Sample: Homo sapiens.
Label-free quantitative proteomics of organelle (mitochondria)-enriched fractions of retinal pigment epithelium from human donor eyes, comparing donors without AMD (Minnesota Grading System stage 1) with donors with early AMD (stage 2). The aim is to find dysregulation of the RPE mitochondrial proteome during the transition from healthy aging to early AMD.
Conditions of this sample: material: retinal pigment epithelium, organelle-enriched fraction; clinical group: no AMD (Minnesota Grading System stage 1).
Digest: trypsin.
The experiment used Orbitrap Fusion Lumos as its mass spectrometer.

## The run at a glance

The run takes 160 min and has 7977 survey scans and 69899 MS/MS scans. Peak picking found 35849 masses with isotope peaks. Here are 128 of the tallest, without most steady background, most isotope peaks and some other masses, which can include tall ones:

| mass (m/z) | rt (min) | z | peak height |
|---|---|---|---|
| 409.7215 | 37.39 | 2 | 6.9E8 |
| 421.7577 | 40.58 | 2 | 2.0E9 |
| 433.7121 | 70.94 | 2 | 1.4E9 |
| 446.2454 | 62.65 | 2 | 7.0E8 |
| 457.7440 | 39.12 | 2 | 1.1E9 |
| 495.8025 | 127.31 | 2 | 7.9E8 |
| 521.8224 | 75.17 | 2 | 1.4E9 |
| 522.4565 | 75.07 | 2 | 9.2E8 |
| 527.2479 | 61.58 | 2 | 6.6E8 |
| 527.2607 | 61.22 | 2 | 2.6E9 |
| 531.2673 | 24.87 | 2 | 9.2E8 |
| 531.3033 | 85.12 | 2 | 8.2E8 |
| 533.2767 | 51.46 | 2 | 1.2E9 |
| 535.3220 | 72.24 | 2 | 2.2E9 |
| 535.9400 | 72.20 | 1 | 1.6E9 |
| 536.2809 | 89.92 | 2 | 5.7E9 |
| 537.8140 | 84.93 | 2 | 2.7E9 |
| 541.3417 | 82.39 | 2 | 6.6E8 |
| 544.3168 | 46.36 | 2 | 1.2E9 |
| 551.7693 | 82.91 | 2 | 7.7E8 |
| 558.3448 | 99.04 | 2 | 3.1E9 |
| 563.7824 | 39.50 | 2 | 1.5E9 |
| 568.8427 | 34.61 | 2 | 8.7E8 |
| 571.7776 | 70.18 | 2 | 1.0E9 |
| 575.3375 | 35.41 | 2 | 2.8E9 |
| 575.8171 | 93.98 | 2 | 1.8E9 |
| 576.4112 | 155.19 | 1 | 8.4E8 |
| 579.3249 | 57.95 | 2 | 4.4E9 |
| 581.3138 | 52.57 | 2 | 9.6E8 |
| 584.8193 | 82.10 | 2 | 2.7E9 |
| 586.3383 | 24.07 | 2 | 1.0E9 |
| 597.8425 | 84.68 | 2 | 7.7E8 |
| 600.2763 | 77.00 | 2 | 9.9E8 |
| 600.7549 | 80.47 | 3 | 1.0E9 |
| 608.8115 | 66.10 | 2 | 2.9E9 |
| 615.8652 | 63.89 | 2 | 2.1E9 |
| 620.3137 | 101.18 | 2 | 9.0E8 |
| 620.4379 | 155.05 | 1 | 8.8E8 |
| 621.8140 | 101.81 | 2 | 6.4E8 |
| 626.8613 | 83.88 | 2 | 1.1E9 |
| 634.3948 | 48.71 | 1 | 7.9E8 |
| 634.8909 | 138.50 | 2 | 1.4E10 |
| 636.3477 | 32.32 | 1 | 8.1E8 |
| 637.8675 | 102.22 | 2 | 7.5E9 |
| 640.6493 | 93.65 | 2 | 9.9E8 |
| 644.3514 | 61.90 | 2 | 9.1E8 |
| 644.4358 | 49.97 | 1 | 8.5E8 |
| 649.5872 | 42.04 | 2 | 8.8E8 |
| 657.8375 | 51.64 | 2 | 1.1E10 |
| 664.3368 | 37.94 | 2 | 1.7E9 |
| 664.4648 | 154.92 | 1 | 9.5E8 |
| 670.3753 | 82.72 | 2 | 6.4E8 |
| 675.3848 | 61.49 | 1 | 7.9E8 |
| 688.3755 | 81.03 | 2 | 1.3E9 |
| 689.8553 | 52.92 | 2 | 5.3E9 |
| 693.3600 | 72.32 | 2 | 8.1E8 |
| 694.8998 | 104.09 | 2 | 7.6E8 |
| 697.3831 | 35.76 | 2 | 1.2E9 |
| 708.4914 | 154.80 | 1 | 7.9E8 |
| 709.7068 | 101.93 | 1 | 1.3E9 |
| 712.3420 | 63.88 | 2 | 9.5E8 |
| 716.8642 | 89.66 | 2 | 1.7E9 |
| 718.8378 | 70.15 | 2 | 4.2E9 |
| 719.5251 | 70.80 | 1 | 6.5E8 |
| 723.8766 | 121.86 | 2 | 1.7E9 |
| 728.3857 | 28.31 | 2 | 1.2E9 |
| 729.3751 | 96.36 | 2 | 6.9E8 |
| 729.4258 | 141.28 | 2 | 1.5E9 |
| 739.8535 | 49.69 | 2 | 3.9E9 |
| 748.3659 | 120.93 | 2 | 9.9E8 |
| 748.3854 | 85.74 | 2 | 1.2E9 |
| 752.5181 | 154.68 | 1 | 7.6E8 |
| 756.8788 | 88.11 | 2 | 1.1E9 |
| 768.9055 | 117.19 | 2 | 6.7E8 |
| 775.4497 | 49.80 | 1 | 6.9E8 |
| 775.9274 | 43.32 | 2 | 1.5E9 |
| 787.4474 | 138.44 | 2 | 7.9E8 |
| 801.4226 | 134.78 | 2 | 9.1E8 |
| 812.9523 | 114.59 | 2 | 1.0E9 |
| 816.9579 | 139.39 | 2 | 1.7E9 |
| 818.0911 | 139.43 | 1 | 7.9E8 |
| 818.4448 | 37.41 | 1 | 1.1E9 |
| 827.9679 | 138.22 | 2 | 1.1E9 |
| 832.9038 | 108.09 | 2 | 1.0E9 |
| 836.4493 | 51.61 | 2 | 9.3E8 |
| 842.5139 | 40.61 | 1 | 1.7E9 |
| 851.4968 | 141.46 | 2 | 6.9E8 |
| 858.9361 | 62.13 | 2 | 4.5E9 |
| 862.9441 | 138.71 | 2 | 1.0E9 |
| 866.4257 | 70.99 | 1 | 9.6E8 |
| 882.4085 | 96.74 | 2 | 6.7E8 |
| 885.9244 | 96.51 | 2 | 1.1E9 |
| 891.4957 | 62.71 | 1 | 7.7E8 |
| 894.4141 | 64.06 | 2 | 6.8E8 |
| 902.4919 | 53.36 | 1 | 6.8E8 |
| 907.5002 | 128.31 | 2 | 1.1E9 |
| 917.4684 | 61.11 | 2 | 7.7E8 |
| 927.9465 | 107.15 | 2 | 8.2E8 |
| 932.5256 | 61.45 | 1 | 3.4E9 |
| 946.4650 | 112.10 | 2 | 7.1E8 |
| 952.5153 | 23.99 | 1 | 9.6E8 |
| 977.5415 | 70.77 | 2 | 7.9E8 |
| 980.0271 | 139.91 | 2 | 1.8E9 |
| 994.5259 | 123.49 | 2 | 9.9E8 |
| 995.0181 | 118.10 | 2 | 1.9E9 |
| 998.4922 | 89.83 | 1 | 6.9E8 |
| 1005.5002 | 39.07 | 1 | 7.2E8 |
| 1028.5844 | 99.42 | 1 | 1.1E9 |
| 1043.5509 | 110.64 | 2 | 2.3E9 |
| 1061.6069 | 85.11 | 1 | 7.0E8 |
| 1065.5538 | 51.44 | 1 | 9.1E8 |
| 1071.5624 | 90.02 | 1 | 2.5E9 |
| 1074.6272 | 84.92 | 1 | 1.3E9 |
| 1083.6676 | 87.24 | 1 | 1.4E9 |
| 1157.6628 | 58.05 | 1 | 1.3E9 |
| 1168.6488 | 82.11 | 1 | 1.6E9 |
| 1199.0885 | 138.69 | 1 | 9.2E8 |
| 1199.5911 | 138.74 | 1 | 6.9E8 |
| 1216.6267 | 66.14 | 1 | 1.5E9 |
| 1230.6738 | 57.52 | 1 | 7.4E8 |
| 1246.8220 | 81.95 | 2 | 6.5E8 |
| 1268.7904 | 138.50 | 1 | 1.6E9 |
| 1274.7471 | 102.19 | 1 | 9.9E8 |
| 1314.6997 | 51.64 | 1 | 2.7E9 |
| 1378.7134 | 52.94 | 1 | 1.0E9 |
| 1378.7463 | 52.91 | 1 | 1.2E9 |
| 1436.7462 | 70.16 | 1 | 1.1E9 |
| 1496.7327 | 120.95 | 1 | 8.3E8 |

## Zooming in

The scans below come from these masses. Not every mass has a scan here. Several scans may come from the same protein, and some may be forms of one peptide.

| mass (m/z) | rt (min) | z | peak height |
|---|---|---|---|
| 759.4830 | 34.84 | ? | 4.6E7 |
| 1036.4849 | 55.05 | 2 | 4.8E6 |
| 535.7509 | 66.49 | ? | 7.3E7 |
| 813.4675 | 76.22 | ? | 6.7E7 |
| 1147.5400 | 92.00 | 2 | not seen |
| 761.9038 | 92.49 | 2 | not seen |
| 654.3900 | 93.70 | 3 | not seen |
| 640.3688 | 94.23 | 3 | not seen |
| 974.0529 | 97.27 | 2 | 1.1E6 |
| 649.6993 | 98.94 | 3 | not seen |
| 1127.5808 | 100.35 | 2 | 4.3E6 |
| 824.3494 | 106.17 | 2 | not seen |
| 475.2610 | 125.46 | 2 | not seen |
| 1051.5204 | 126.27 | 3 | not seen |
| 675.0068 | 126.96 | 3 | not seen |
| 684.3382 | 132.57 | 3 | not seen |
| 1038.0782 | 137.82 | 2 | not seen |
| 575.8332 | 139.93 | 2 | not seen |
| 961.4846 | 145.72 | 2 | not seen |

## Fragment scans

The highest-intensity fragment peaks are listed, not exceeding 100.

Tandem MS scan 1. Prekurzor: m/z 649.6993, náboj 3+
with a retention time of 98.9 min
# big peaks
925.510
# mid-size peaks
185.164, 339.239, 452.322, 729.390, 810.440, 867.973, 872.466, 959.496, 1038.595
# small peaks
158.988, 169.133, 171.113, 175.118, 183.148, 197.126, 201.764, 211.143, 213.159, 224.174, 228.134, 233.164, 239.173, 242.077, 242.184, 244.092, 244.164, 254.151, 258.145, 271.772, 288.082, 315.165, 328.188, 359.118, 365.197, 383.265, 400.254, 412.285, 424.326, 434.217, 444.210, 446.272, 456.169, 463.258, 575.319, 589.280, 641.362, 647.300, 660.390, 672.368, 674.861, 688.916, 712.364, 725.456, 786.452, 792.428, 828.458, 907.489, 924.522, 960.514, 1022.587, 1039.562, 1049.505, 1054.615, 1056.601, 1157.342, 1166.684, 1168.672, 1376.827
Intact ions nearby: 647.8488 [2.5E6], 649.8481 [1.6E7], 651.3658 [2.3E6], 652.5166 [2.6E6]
Ions assigned:
175.118	y1
446.272	y4
575.319	y5
672.368	y6
729.390	y7
365.197	y7(2+)
828.458	y8
925.510	y9
463.258	y9(2+)
1038.595	y10
1166.684	y11
1376.827	y13
688.916	y13(2+)
867.973	y17(2+)
924.522	y18(2+)
213.159	b2
328.188	b3
1022.587	b10
712.364	y7-NH3
810.440	y8-H2O
185.164	a2
169.133	internal-PV-CO
171.113	internal-LG
183.148	internal-PI-CO
197.126	internal-PV
211.143	internal-PI
244.092	internal-S(+27.99)GA
254.151	internal-PVG
288.082	internal-DS(+27.99)G
339.239	internal-PIK
359.118	internal-DS(+27.99)GA
452.322	internal-PIKI
Candidates: {"VLDS(+27.99)GAPIKIPVGPETLGR": "85%"}

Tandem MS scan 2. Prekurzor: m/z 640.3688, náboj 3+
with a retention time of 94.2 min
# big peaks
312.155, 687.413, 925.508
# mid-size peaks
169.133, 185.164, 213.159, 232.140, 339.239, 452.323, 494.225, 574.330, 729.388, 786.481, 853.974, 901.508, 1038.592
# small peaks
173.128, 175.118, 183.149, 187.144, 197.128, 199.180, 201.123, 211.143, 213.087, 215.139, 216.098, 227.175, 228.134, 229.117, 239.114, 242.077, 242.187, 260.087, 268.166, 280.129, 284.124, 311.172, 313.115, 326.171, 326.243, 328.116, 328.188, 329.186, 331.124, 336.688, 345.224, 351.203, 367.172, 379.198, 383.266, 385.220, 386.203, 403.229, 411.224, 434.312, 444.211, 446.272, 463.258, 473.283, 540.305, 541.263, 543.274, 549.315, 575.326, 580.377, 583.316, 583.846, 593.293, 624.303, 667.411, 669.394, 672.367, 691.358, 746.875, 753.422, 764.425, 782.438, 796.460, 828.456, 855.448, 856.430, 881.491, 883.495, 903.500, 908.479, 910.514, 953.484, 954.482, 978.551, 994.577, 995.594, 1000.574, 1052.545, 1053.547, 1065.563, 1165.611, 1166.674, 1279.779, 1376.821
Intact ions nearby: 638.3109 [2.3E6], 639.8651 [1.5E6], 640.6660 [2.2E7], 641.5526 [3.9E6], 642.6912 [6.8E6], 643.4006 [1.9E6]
Compared with scan 1, the neutral mass is about 27.99 Da lighter. Shared peaks include scan 1's y4, y6, y7, y8, y9, y9(2+), y10 and y13. Moved by the same mass, divided by the ion's charge: scan 1's y17(2+) to 853.974, y18(2+) to 910.514.
Ions assigned:
175.118	y1
232.140	y2
345.224	y3
446.272	y4
672.367	y6
336.688	y6(2+)
729.388	y7
828.456	y8
925.508	y9
463.258	y9(2+)
1038.592	y10
583.846	y11(2+)
1279.779	y12
1376.821	y13
796.460	y16(2+)
853.974	y17(2+)
910.514	y18(2+)
213.159	b2
328.188	b3
543.274	b6
908.479	y9-NH3
901.508	y18-H2O(2+)
185.164	a2
169.133	internal-PV-CO
183.149	internal-PI-CO
187.144	internal-TL-CO
197.128	internal-PV
201.123	internal-LD-CO
211.143	internal-PI
215.139	internal-TL
216.098	internal-SGA
229.117	internal-LD
242.077	internal-DSG-H2O
242.187	internal-IK
260.087	internal-DSG
284.124	internal-GPE
331.124	internal-DSGA
339.239	internal-PIK
351.203	internal-PVGP
452.323	internal-PIKI
Candidates: {"VLDSGAPIKIPVGPETLGR": "99%"}

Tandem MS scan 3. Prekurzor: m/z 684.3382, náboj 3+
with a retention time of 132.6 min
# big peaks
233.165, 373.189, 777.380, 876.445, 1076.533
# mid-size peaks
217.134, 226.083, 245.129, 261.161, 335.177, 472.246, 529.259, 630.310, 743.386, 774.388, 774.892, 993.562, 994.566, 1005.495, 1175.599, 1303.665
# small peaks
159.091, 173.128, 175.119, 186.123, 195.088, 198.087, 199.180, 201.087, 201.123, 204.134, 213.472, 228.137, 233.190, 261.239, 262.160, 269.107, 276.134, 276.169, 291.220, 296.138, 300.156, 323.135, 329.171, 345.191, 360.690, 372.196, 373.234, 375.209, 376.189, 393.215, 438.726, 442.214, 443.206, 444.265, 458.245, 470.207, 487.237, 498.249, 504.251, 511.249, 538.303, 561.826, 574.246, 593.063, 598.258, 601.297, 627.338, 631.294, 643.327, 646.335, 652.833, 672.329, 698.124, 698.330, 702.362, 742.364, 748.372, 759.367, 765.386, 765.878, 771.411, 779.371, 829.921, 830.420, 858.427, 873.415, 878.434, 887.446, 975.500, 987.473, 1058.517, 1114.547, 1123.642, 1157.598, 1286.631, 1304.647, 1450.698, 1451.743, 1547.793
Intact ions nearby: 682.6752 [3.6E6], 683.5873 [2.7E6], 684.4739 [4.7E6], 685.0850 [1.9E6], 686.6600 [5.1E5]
Ions assigned:
204.134	y2
335.177	y3
529.259	y5
630.310	y6
777.380	y7
876.445	y8
438.726	y8(2+)
1005.495	y9
1076.533	y10
1175.599	y11
1303.665	y12
1450.698	y13
1547.793	y14
774.388	y14(2+)
261.161	b2
376.189	b3
504.251	b4
601.297	b5
748.372	b6
975.500	b8
186.123	y2-H2O
759.367	y7-H2O
987.473	y9-H2O
1058.517	y10-H2O
1157.598	y11-H2O
1286.631	y12-NH3
643.327	y12-H2O(2+)
765.386	y14-H2O(2+)
765.878	y14-NH3(2+)
829.921	y15-NH3(2+)
858.427	b7-H2O
233.165	a2
195.088	internal-GH
201.087	internal-AE
217.134	internal-PF-CO
228.137	internal-QV
245.129	internal-PF
269.107	internal-HM
276.134	internal-FQ
296.138	internal-TGH
300.156	internal-VAE
373.189	internal-QPF
443.206	internal-FTGH
774.892	y14(2+) M+1
830.420	y15-NH3(2+) M+1
Candidates: {"FLS(+27.99)QPFQVAEVFTGHMGK": "85%"}

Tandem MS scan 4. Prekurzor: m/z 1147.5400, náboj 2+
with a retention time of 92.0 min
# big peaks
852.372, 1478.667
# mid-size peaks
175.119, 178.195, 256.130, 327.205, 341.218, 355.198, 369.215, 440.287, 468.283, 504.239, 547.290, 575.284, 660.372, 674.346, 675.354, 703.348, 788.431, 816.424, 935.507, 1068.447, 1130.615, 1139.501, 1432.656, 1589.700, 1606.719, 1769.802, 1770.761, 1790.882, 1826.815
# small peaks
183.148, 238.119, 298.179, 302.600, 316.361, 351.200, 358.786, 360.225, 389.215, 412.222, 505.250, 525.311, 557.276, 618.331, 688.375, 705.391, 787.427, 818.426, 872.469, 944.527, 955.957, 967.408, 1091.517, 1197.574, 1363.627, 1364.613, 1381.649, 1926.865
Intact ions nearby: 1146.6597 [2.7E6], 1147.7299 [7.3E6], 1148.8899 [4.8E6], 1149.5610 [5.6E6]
Ions assigned:
175.119	y1
852.372	y7
967.408	y8
1068.447	y9
1139.501	y10
1478.667	y13
1606.719	y14
1769.802	y15
1826.815	y16
298.179	b3
369.215	b4
468.283	b5
525.311	b6
688.375	b7
816.424	b8
1589.700	y14-NH3
351.200	b4-H2O
183.148	a2
341.218	a4
440.287	a5
660.372	a7
788.431	a8
238.119	internal-PSA-H2O
256.130	internal-PSA
355.198	internal-PSAV
412.222	internal-PSAVG
575.284	internal-PSAVGY
Candidates: {"IPSAVGYQPT(+27.99)LATDMGTMQER": "85%"}

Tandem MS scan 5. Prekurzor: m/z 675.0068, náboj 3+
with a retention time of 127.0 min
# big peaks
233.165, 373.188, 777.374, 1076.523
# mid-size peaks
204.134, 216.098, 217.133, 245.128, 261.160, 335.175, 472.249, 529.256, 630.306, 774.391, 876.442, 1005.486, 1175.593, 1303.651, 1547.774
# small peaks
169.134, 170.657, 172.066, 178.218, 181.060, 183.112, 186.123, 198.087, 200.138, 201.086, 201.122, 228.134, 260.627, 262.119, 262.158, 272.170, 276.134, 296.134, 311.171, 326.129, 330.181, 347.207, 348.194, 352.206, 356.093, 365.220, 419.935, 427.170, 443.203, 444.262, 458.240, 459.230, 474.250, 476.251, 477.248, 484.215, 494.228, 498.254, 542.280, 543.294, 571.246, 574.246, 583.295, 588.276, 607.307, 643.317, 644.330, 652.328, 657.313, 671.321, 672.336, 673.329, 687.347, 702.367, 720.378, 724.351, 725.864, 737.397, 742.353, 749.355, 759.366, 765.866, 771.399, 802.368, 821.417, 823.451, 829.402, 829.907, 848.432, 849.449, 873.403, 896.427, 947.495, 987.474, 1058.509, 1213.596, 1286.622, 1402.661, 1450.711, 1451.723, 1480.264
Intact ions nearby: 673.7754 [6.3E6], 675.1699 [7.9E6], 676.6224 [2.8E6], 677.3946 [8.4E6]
Against scan 3, the neutral mass is about 27.99 Da lighter. The peaks in common include scan 3's y8, y9, y10, y11, y12, y13, y14 and y14(2+). Shifted by that mass: that scan's b3 to 348.194, b4 to 476.251, b6 to 720.378, b8 to 947.495.
Ions assigned:
204.134	y2
335.175	y3
529.256	y5
630.306	y6
777.374	y7
876.442	y8
1005.486	y9
1076.523	y10
1175.593	y11
1303.651	y12
652.328	y12(2+)
1450.711	y13
725.864	y13(2+)
1547.774	y14
774.391	y14(2+)
261.160	b2
348.194	b3
476.251	b4
720.378	b6
848.432	b7
947.495	b8
186.123	y2-H2O
759.366	y7-H2O
987.474	y9-H2O
1058.509	y10-H2O
1286.622	y12-NH3
643.317	y12-H2O(2+)
829.907	y15-NH3(2+)
330.181	b3-H2O
458.240	b4-H2O
459.230	b4-NH3
702.367	b6-H2O
233.165	a2
183.112	internal-LS-H2O
198.087	internal-SQ-H2O
201.086	internal-AE
201.122	internal-LS
216.098	internal-SQ
217.133	internal-PF-CO
228.134	internal-QV
245.128	internal-PF
276.134	internal-FQ
296.134	internal-TGH
326.129	internal-GHM
373.188	internal-QPF
443.203	internal-FTGH
543.294	internal-PFQVA
672.336	internal-PFQVAE
1451.723	y13 M+1
Candidates: {"FLSQPFQVAEVFTGHMGK": "99%"}

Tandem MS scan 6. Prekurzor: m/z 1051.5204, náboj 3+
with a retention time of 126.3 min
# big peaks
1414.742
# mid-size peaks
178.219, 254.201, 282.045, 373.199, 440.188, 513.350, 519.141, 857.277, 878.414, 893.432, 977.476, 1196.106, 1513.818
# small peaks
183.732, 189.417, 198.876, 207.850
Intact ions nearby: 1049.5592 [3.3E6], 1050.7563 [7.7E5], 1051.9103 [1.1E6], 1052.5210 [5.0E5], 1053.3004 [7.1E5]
Ions assigned:
1414.742	y13
1513.818	y14
1196.106	y22(2+)
Candidates: {"TGITEEMPVGTAWEHVPGLQAC(+57.02)QLALSTR": "60%"}

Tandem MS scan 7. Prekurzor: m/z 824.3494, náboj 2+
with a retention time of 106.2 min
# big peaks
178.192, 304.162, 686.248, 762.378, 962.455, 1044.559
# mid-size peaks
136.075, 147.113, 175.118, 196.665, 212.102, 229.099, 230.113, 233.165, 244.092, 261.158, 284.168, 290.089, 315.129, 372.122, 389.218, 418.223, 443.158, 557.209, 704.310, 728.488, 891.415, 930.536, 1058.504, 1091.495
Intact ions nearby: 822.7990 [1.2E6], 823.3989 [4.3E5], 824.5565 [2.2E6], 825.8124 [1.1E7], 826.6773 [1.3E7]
Ions assigned:
175.118	y1
304.162	y2
762.378	y6
891.415	y7
962.455	y8
1091.495	y9
372.122	b3
443.158	b4
557.209	b5
686.248	b6
229.099	a2
244.092	internal-NE
315.129	internal-ANE
Candidates: {"C(+39.99)LDANEAEPVFDER": "70%"}

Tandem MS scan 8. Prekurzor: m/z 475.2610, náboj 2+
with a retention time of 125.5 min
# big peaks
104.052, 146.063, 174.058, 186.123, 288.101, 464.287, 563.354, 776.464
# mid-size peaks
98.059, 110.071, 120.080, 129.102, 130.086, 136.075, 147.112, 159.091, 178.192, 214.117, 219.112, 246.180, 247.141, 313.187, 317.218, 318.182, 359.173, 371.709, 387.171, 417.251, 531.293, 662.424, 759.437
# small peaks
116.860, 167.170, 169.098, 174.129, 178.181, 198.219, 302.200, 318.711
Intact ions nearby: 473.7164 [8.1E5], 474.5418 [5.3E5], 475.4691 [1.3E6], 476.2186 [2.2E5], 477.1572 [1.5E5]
Ions assigned:
147.112	y1
246.180	y2
317.218	y3
464.287	y4
563.354	y5
662.424	y6
776.464	y7
174.058	b1
288.101	b2
387.171	b3
129.102	y1-H2O
130.086	y1-NH3
759.437	y7-NH3
146.063	a1
359.173	a3
186.123	internal-NV-CO
214.117	internal-NV
219.112	internal-FA
313.187	internal-NVV
318.182	internal-VFA
417.251	internal-VVFA
104.052	M immonium
120.080	F immonium
Candidates: {"(+42.01)-MNVVFAVK": "99%"}

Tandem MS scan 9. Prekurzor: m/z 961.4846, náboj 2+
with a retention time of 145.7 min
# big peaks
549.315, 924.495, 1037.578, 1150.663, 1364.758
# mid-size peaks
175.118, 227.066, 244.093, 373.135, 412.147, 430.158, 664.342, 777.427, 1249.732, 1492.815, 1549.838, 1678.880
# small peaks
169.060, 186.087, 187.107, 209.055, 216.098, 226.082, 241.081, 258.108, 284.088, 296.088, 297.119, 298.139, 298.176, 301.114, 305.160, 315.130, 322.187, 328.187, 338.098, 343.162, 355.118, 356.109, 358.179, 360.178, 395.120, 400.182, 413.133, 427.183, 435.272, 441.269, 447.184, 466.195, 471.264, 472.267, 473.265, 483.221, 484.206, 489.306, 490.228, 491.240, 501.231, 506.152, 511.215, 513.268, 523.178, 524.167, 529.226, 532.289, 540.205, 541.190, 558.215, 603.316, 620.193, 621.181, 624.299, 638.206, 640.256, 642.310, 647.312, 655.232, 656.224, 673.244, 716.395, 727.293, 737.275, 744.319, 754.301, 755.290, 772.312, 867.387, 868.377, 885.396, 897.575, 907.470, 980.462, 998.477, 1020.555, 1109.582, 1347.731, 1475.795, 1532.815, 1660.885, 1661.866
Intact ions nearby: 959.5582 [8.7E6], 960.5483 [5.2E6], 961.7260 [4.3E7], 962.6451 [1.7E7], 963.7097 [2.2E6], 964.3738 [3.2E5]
Ions assigned:
175.118	y1
322.187	y2
435.272	y3
549.315	y4
664.342	y5
777.427	y6
924.495	y7
1037.578	y8
1150.663	y9
1249.732	y10
1364.758	y11
1492.815	y12
1549.838	y13
1678.880	y14
244.093	b2
373.135	b3
430.158	b4
558.215	b5
673.244	b6
772.312	b7
885.396	b8
998.477	b9
305.160	y2-NH3
532.289	y4-NH3
647.312	y5-NH3
907.470	y7-NH3
1020.555	y8-NH3
1347.731	y11-NH3
1475.795	y12-NH3
1532.815	y13-NH3
1660.885	y14-H2O
1661.866	y14-NH3
226.082	b2-H2O
227.066	b2-NH3
356.109	b3-NH3
412.147	b4-H2O
413.133	b4-NH3
540.205	b5-H2O
541.190	b5-NH3
655.232	b6-H2O
754.301	b7-H2O
755.290	b7-NH3
867.387	b8-H2O
868.377	b8-NH3
980.462	b9-H2O
216.098	a2
744.319	a7
186.087	internal-GQ
258.108	internal-QE
297.119	internal-QEG-H2O
301.114	internal-GQD
315.130	internal-QEG
328.187	internal-DVL
343.162	internal-QDV
400.182	internal-GQDV
441.269	internal-DVLL
490.228	internal-FIDN
Candidates: {"DQEGQDVLLFIDNIFR": "99%"}

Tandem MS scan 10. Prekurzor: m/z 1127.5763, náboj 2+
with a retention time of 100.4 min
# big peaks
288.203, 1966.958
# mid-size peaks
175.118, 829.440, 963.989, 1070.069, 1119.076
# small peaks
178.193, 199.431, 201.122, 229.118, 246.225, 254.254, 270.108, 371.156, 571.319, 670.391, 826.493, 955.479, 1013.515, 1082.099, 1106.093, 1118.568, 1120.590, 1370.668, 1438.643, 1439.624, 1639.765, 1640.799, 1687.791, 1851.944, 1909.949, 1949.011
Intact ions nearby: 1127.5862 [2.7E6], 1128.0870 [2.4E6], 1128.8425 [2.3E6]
Ions assigned:
175.118	y1
288.203	y2
571.319	y5
670.391	y6
826.493	y7
829.440	y15(2+)
963.989	y18(2+)
1013.515	y19(2+)
1070.069	y20(2+)
229.118	b2
1851.944	b18
1966.958	b19
1909.949	y18-NH3
955.479	y18-NH3(2+)
201.122	a2
1118.568	precursor-H2O(2+)
1119.076	precursor-NH3(2+)
270.108	internal-PGD
371.156	internal-PGDT
Candidates: {"DLVPGDTVC(+57.02)LSVGDRVPADLR": "99%"}

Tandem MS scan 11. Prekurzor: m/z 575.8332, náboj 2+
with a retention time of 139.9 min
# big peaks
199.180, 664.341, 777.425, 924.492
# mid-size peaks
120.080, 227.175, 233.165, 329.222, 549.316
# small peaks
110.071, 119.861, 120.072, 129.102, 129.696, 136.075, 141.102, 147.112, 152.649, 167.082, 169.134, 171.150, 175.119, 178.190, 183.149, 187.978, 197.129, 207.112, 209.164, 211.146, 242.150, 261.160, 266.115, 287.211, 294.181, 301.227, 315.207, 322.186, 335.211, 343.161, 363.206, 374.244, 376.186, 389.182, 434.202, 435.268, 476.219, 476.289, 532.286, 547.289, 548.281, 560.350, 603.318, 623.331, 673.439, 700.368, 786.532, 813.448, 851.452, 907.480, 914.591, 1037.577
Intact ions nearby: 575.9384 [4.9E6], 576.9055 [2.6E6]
Against scan 9, this peptide measures about 771.30 Da lighter. Recurring here: that scan's y1, y2, y3, y4, y5, y6, y7 and y8. Moved by the same mass: that scan's b9 to 227.175 (b2 here).
Ions assigned:
175.119	y1
322.186	y2
435.268	y3
549.316	y4
664.341	y5
777.425	y6
924.492	y7
1037.577	y8
227.175	b2
374.244	b3
532.286	y4-NH3
209.164	b2-H2O
199.180	a2
233.165	internal-LF-CO
261.160	internal-LF
343.161	internal-IDN
376.186	internal-FID
120.080	F immonium
Candidates: {"LLFIDNIFR": "99%"}

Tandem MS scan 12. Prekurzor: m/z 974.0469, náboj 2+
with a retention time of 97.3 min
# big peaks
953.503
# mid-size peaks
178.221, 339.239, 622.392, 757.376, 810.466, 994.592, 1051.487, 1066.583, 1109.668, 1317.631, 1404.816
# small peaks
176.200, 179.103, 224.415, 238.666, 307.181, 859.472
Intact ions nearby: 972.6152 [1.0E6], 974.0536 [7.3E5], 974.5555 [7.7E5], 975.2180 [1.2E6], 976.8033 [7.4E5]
Ions assigned:
757.376	y7
953.503	y9
1066.583	y10
1404.816	y13
810.466	y16(2+)
994.592	b10
339.239	internal-PIK
Candidates: {"VLDSGAPIKIPVGPET(+27.99)LGR": "35%"}

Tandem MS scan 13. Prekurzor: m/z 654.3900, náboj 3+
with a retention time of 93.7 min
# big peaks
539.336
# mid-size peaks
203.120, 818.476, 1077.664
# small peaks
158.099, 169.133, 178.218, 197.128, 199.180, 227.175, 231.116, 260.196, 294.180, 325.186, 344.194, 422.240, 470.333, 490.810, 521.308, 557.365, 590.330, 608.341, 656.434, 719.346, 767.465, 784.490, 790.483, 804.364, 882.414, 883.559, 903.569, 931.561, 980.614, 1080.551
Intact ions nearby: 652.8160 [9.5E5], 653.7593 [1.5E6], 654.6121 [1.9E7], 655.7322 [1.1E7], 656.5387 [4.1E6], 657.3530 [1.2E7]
Ions assigned:
260.196	y2
883.559	y8
Candidates: {"KPLHLISSSDKPGLDLLK": "30%"}

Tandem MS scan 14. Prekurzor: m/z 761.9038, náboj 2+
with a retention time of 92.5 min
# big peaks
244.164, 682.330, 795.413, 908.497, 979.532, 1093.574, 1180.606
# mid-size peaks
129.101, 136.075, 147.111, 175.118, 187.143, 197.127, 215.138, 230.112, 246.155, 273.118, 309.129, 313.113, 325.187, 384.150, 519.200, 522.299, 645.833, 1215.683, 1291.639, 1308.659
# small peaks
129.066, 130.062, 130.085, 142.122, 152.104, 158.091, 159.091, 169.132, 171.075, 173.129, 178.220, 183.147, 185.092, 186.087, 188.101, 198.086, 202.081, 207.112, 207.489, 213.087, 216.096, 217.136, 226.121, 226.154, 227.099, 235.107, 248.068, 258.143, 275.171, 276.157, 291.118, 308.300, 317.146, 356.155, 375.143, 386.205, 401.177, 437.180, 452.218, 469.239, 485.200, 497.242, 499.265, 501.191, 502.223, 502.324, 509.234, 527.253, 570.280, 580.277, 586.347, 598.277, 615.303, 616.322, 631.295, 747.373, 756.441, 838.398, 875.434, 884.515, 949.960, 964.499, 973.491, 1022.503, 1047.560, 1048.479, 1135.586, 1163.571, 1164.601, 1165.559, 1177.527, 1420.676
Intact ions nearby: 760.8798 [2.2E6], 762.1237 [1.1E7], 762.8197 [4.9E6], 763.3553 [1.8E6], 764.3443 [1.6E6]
Ions assigned:
175.118	y1
246.155	y2
522.299	y4
682.330	y5
795.413	y6
908.497	y7
979.532	y8
1093.574	y9
1180.606	y10
1308.659	y11
215.138	b2
615.303	b6
158.091	y1-NH3
1163.571	y10-NH3
1291.639	y11-NH3
645.833	y11-H2O(2+)
197.127	b2-H2O
325.187	b3-H2O
598.277	b6-NH3
187.143	a2
186.087	internal-NA
188.101	internal-QS-CO
198.086	internal-QS-H2O
202.081	internal-SN
216.096	internal-QS
230.112	internal-TQ
273.118	internal-SNA
317.146	internal-TQS
401.177	internal-QSNA
437.180	internal-LC(+57.02)Y
136.075	Y immonium
Candidates: {"ITQSNAILC(+57.02)YIAR": "99%"}

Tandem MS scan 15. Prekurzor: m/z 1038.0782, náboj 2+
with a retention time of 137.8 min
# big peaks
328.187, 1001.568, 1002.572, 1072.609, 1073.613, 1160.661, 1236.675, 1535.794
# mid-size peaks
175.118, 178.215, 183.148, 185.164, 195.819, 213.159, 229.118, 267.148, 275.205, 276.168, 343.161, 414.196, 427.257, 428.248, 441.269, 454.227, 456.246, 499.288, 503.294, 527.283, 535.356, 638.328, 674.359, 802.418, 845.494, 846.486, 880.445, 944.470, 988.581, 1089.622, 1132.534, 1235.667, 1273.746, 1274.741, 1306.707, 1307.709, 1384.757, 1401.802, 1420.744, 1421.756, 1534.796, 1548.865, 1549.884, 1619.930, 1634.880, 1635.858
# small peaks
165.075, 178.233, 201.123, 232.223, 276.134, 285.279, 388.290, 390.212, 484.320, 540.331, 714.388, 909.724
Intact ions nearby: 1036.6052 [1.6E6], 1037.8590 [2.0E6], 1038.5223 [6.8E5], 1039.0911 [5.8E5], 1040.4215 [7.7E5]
Ions assigned:
275.205	y2
388.290	y3
535.356	y4
988.581	y8
1089.622	y9
1160.661	y10
1273.746	y11
1401.802	y12
1548.865	y13
1619.930	y14
343.161	b4
456.246	b5
527.283	b6
674.359	b7
802.418	b8
1072.609	y9-NH3
1384.757	y12-NH3
428.248	a5
499.288	a6
454.227	internal-PNEI
1073.613	y9-NH3 M+1
1274.741	y11 M+1
Candidates: {"GGLDLAFQLATPNEIFLKK": "99%"}
Probably co-isolated: LDVLVNNAYAGVQTILNTR [z=2] - y1 175.118, b2 229.118, y2 276.168, b3 328.187, b4 441.269, y4 503.294, y9 1001.568, y11 1235.667, y12 1306.707, y13 1420.744, y14 1534.796

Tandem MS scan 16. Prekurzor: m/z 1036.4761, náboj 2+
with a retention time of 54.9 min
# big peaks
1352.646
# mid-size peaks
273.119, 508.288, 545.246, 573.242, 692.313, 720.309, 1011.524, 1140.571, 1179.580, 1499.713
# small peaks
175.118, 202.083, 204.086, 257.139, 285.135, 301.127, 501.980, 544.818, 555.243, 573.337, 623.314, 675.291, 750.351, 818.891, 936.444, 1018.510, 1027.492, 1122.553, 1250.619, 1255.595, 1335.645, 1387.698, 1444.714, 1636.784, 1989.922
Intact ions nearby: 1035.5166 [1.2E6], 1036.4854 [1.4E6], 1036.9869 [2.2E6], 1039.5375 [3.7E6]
Ions assigned:
175.118	y1
508.288	y4
623.314	y5
1011.524	y8
1140.571	y9
1255.595	y10
1352.646	y11
1499.713	y12
1636.784	y13
818.891	y13(2+)
202.083	b2
273.119	b3
573.242	b5
720.309	b6
1122.553	y9-H2O
545.246	a5
692.313	a6
257.139	internal-HF-CO
285.135	internal-HF
301.127	internal-YH
Candidates: {"SNAYHFPDEPYKDGYIR": "99%"}

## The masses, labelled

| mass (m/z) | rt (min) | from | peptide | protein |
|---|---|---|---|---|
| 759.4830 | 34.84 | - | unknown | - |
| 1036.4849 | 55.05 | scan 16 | SNAYHFPDEPYKDGYIR | UFSP2 |
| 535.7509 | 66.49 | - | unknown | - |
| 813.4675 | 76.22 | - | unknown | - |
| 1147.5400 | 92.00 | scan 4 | IPSAVGYQPT(+27.99)LATDMGTMQER | ATP5F1B |
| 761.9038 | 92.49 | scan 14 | ITQSNAILC(+57.02)YIAR | GSTM1 (or a close relative) |
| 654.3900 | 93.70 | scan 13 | KPLHLISSSDKPGLDLLK (only a guess) | - |
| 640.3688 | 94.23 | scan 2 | VLDSGAPIKIPVGPETLGR | ATP5F1B |
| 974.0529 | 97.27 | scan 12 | VLDSGAPIKIPVGPET(+27.99)LGR (only a guess) | ATP5F1B, if the peptide is right |
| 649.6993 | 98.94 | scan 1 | VLDS(+27.99)GAPIKIPVGPETLGR | ATP5F1B |
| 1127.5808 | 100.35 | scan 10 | DLVPGDTVC(+57.02)LSVGDRVPADLR | ATP2C1 |
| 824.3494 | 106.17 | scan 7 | C(+39.99)LDANEAEPVFDER (uncertain) | SLC4A2, if the peptide is right |
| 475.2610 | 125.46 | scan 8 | (+42.01)-MNVVFAVK | VPS45 |
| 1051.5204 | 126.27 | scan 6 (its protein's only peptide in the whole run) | TGITEEMPVGTAWEHVPGLQAC(+57.02)QLALSTR (uncertain) | TECPR2, if the peptide is right (rests on one peptide) |
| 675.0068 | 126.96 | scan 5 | FLSQPFQVAEVFTGHMGK | ATP5F1B |
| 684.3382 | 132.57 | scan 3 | FLS(+27.99)QPFQVAEVFTGHMGK | ATP5F1B |
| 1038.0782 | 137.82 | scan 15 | GGLDLAFQLATPNEIFLKK | UFSP2 |
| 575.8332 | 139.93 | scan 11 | LLFIDNIFR | ATP5F1B |
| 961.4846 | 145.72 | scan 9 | DQEGQDVLLFIDNIFR | ATP5F1B |

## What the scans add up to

- Scans 1, 2, 3, 4, 5, 9 and 11: 5 peptides of ATP synthase F(1) complex subunit beta, mitochondrial (ATP5F1B, P06576). These scans cover residues 125-143, 295-310, 325-345 and 463-480 of its 529 residues. Scan 12 may belong here too.
- Scans 15 and 16: 2 peptides of Ufm1-specific protease 2 (UFSP2, Q9NUQ7). These scans cover residues 15-33 and 246-262 of its 469 residues.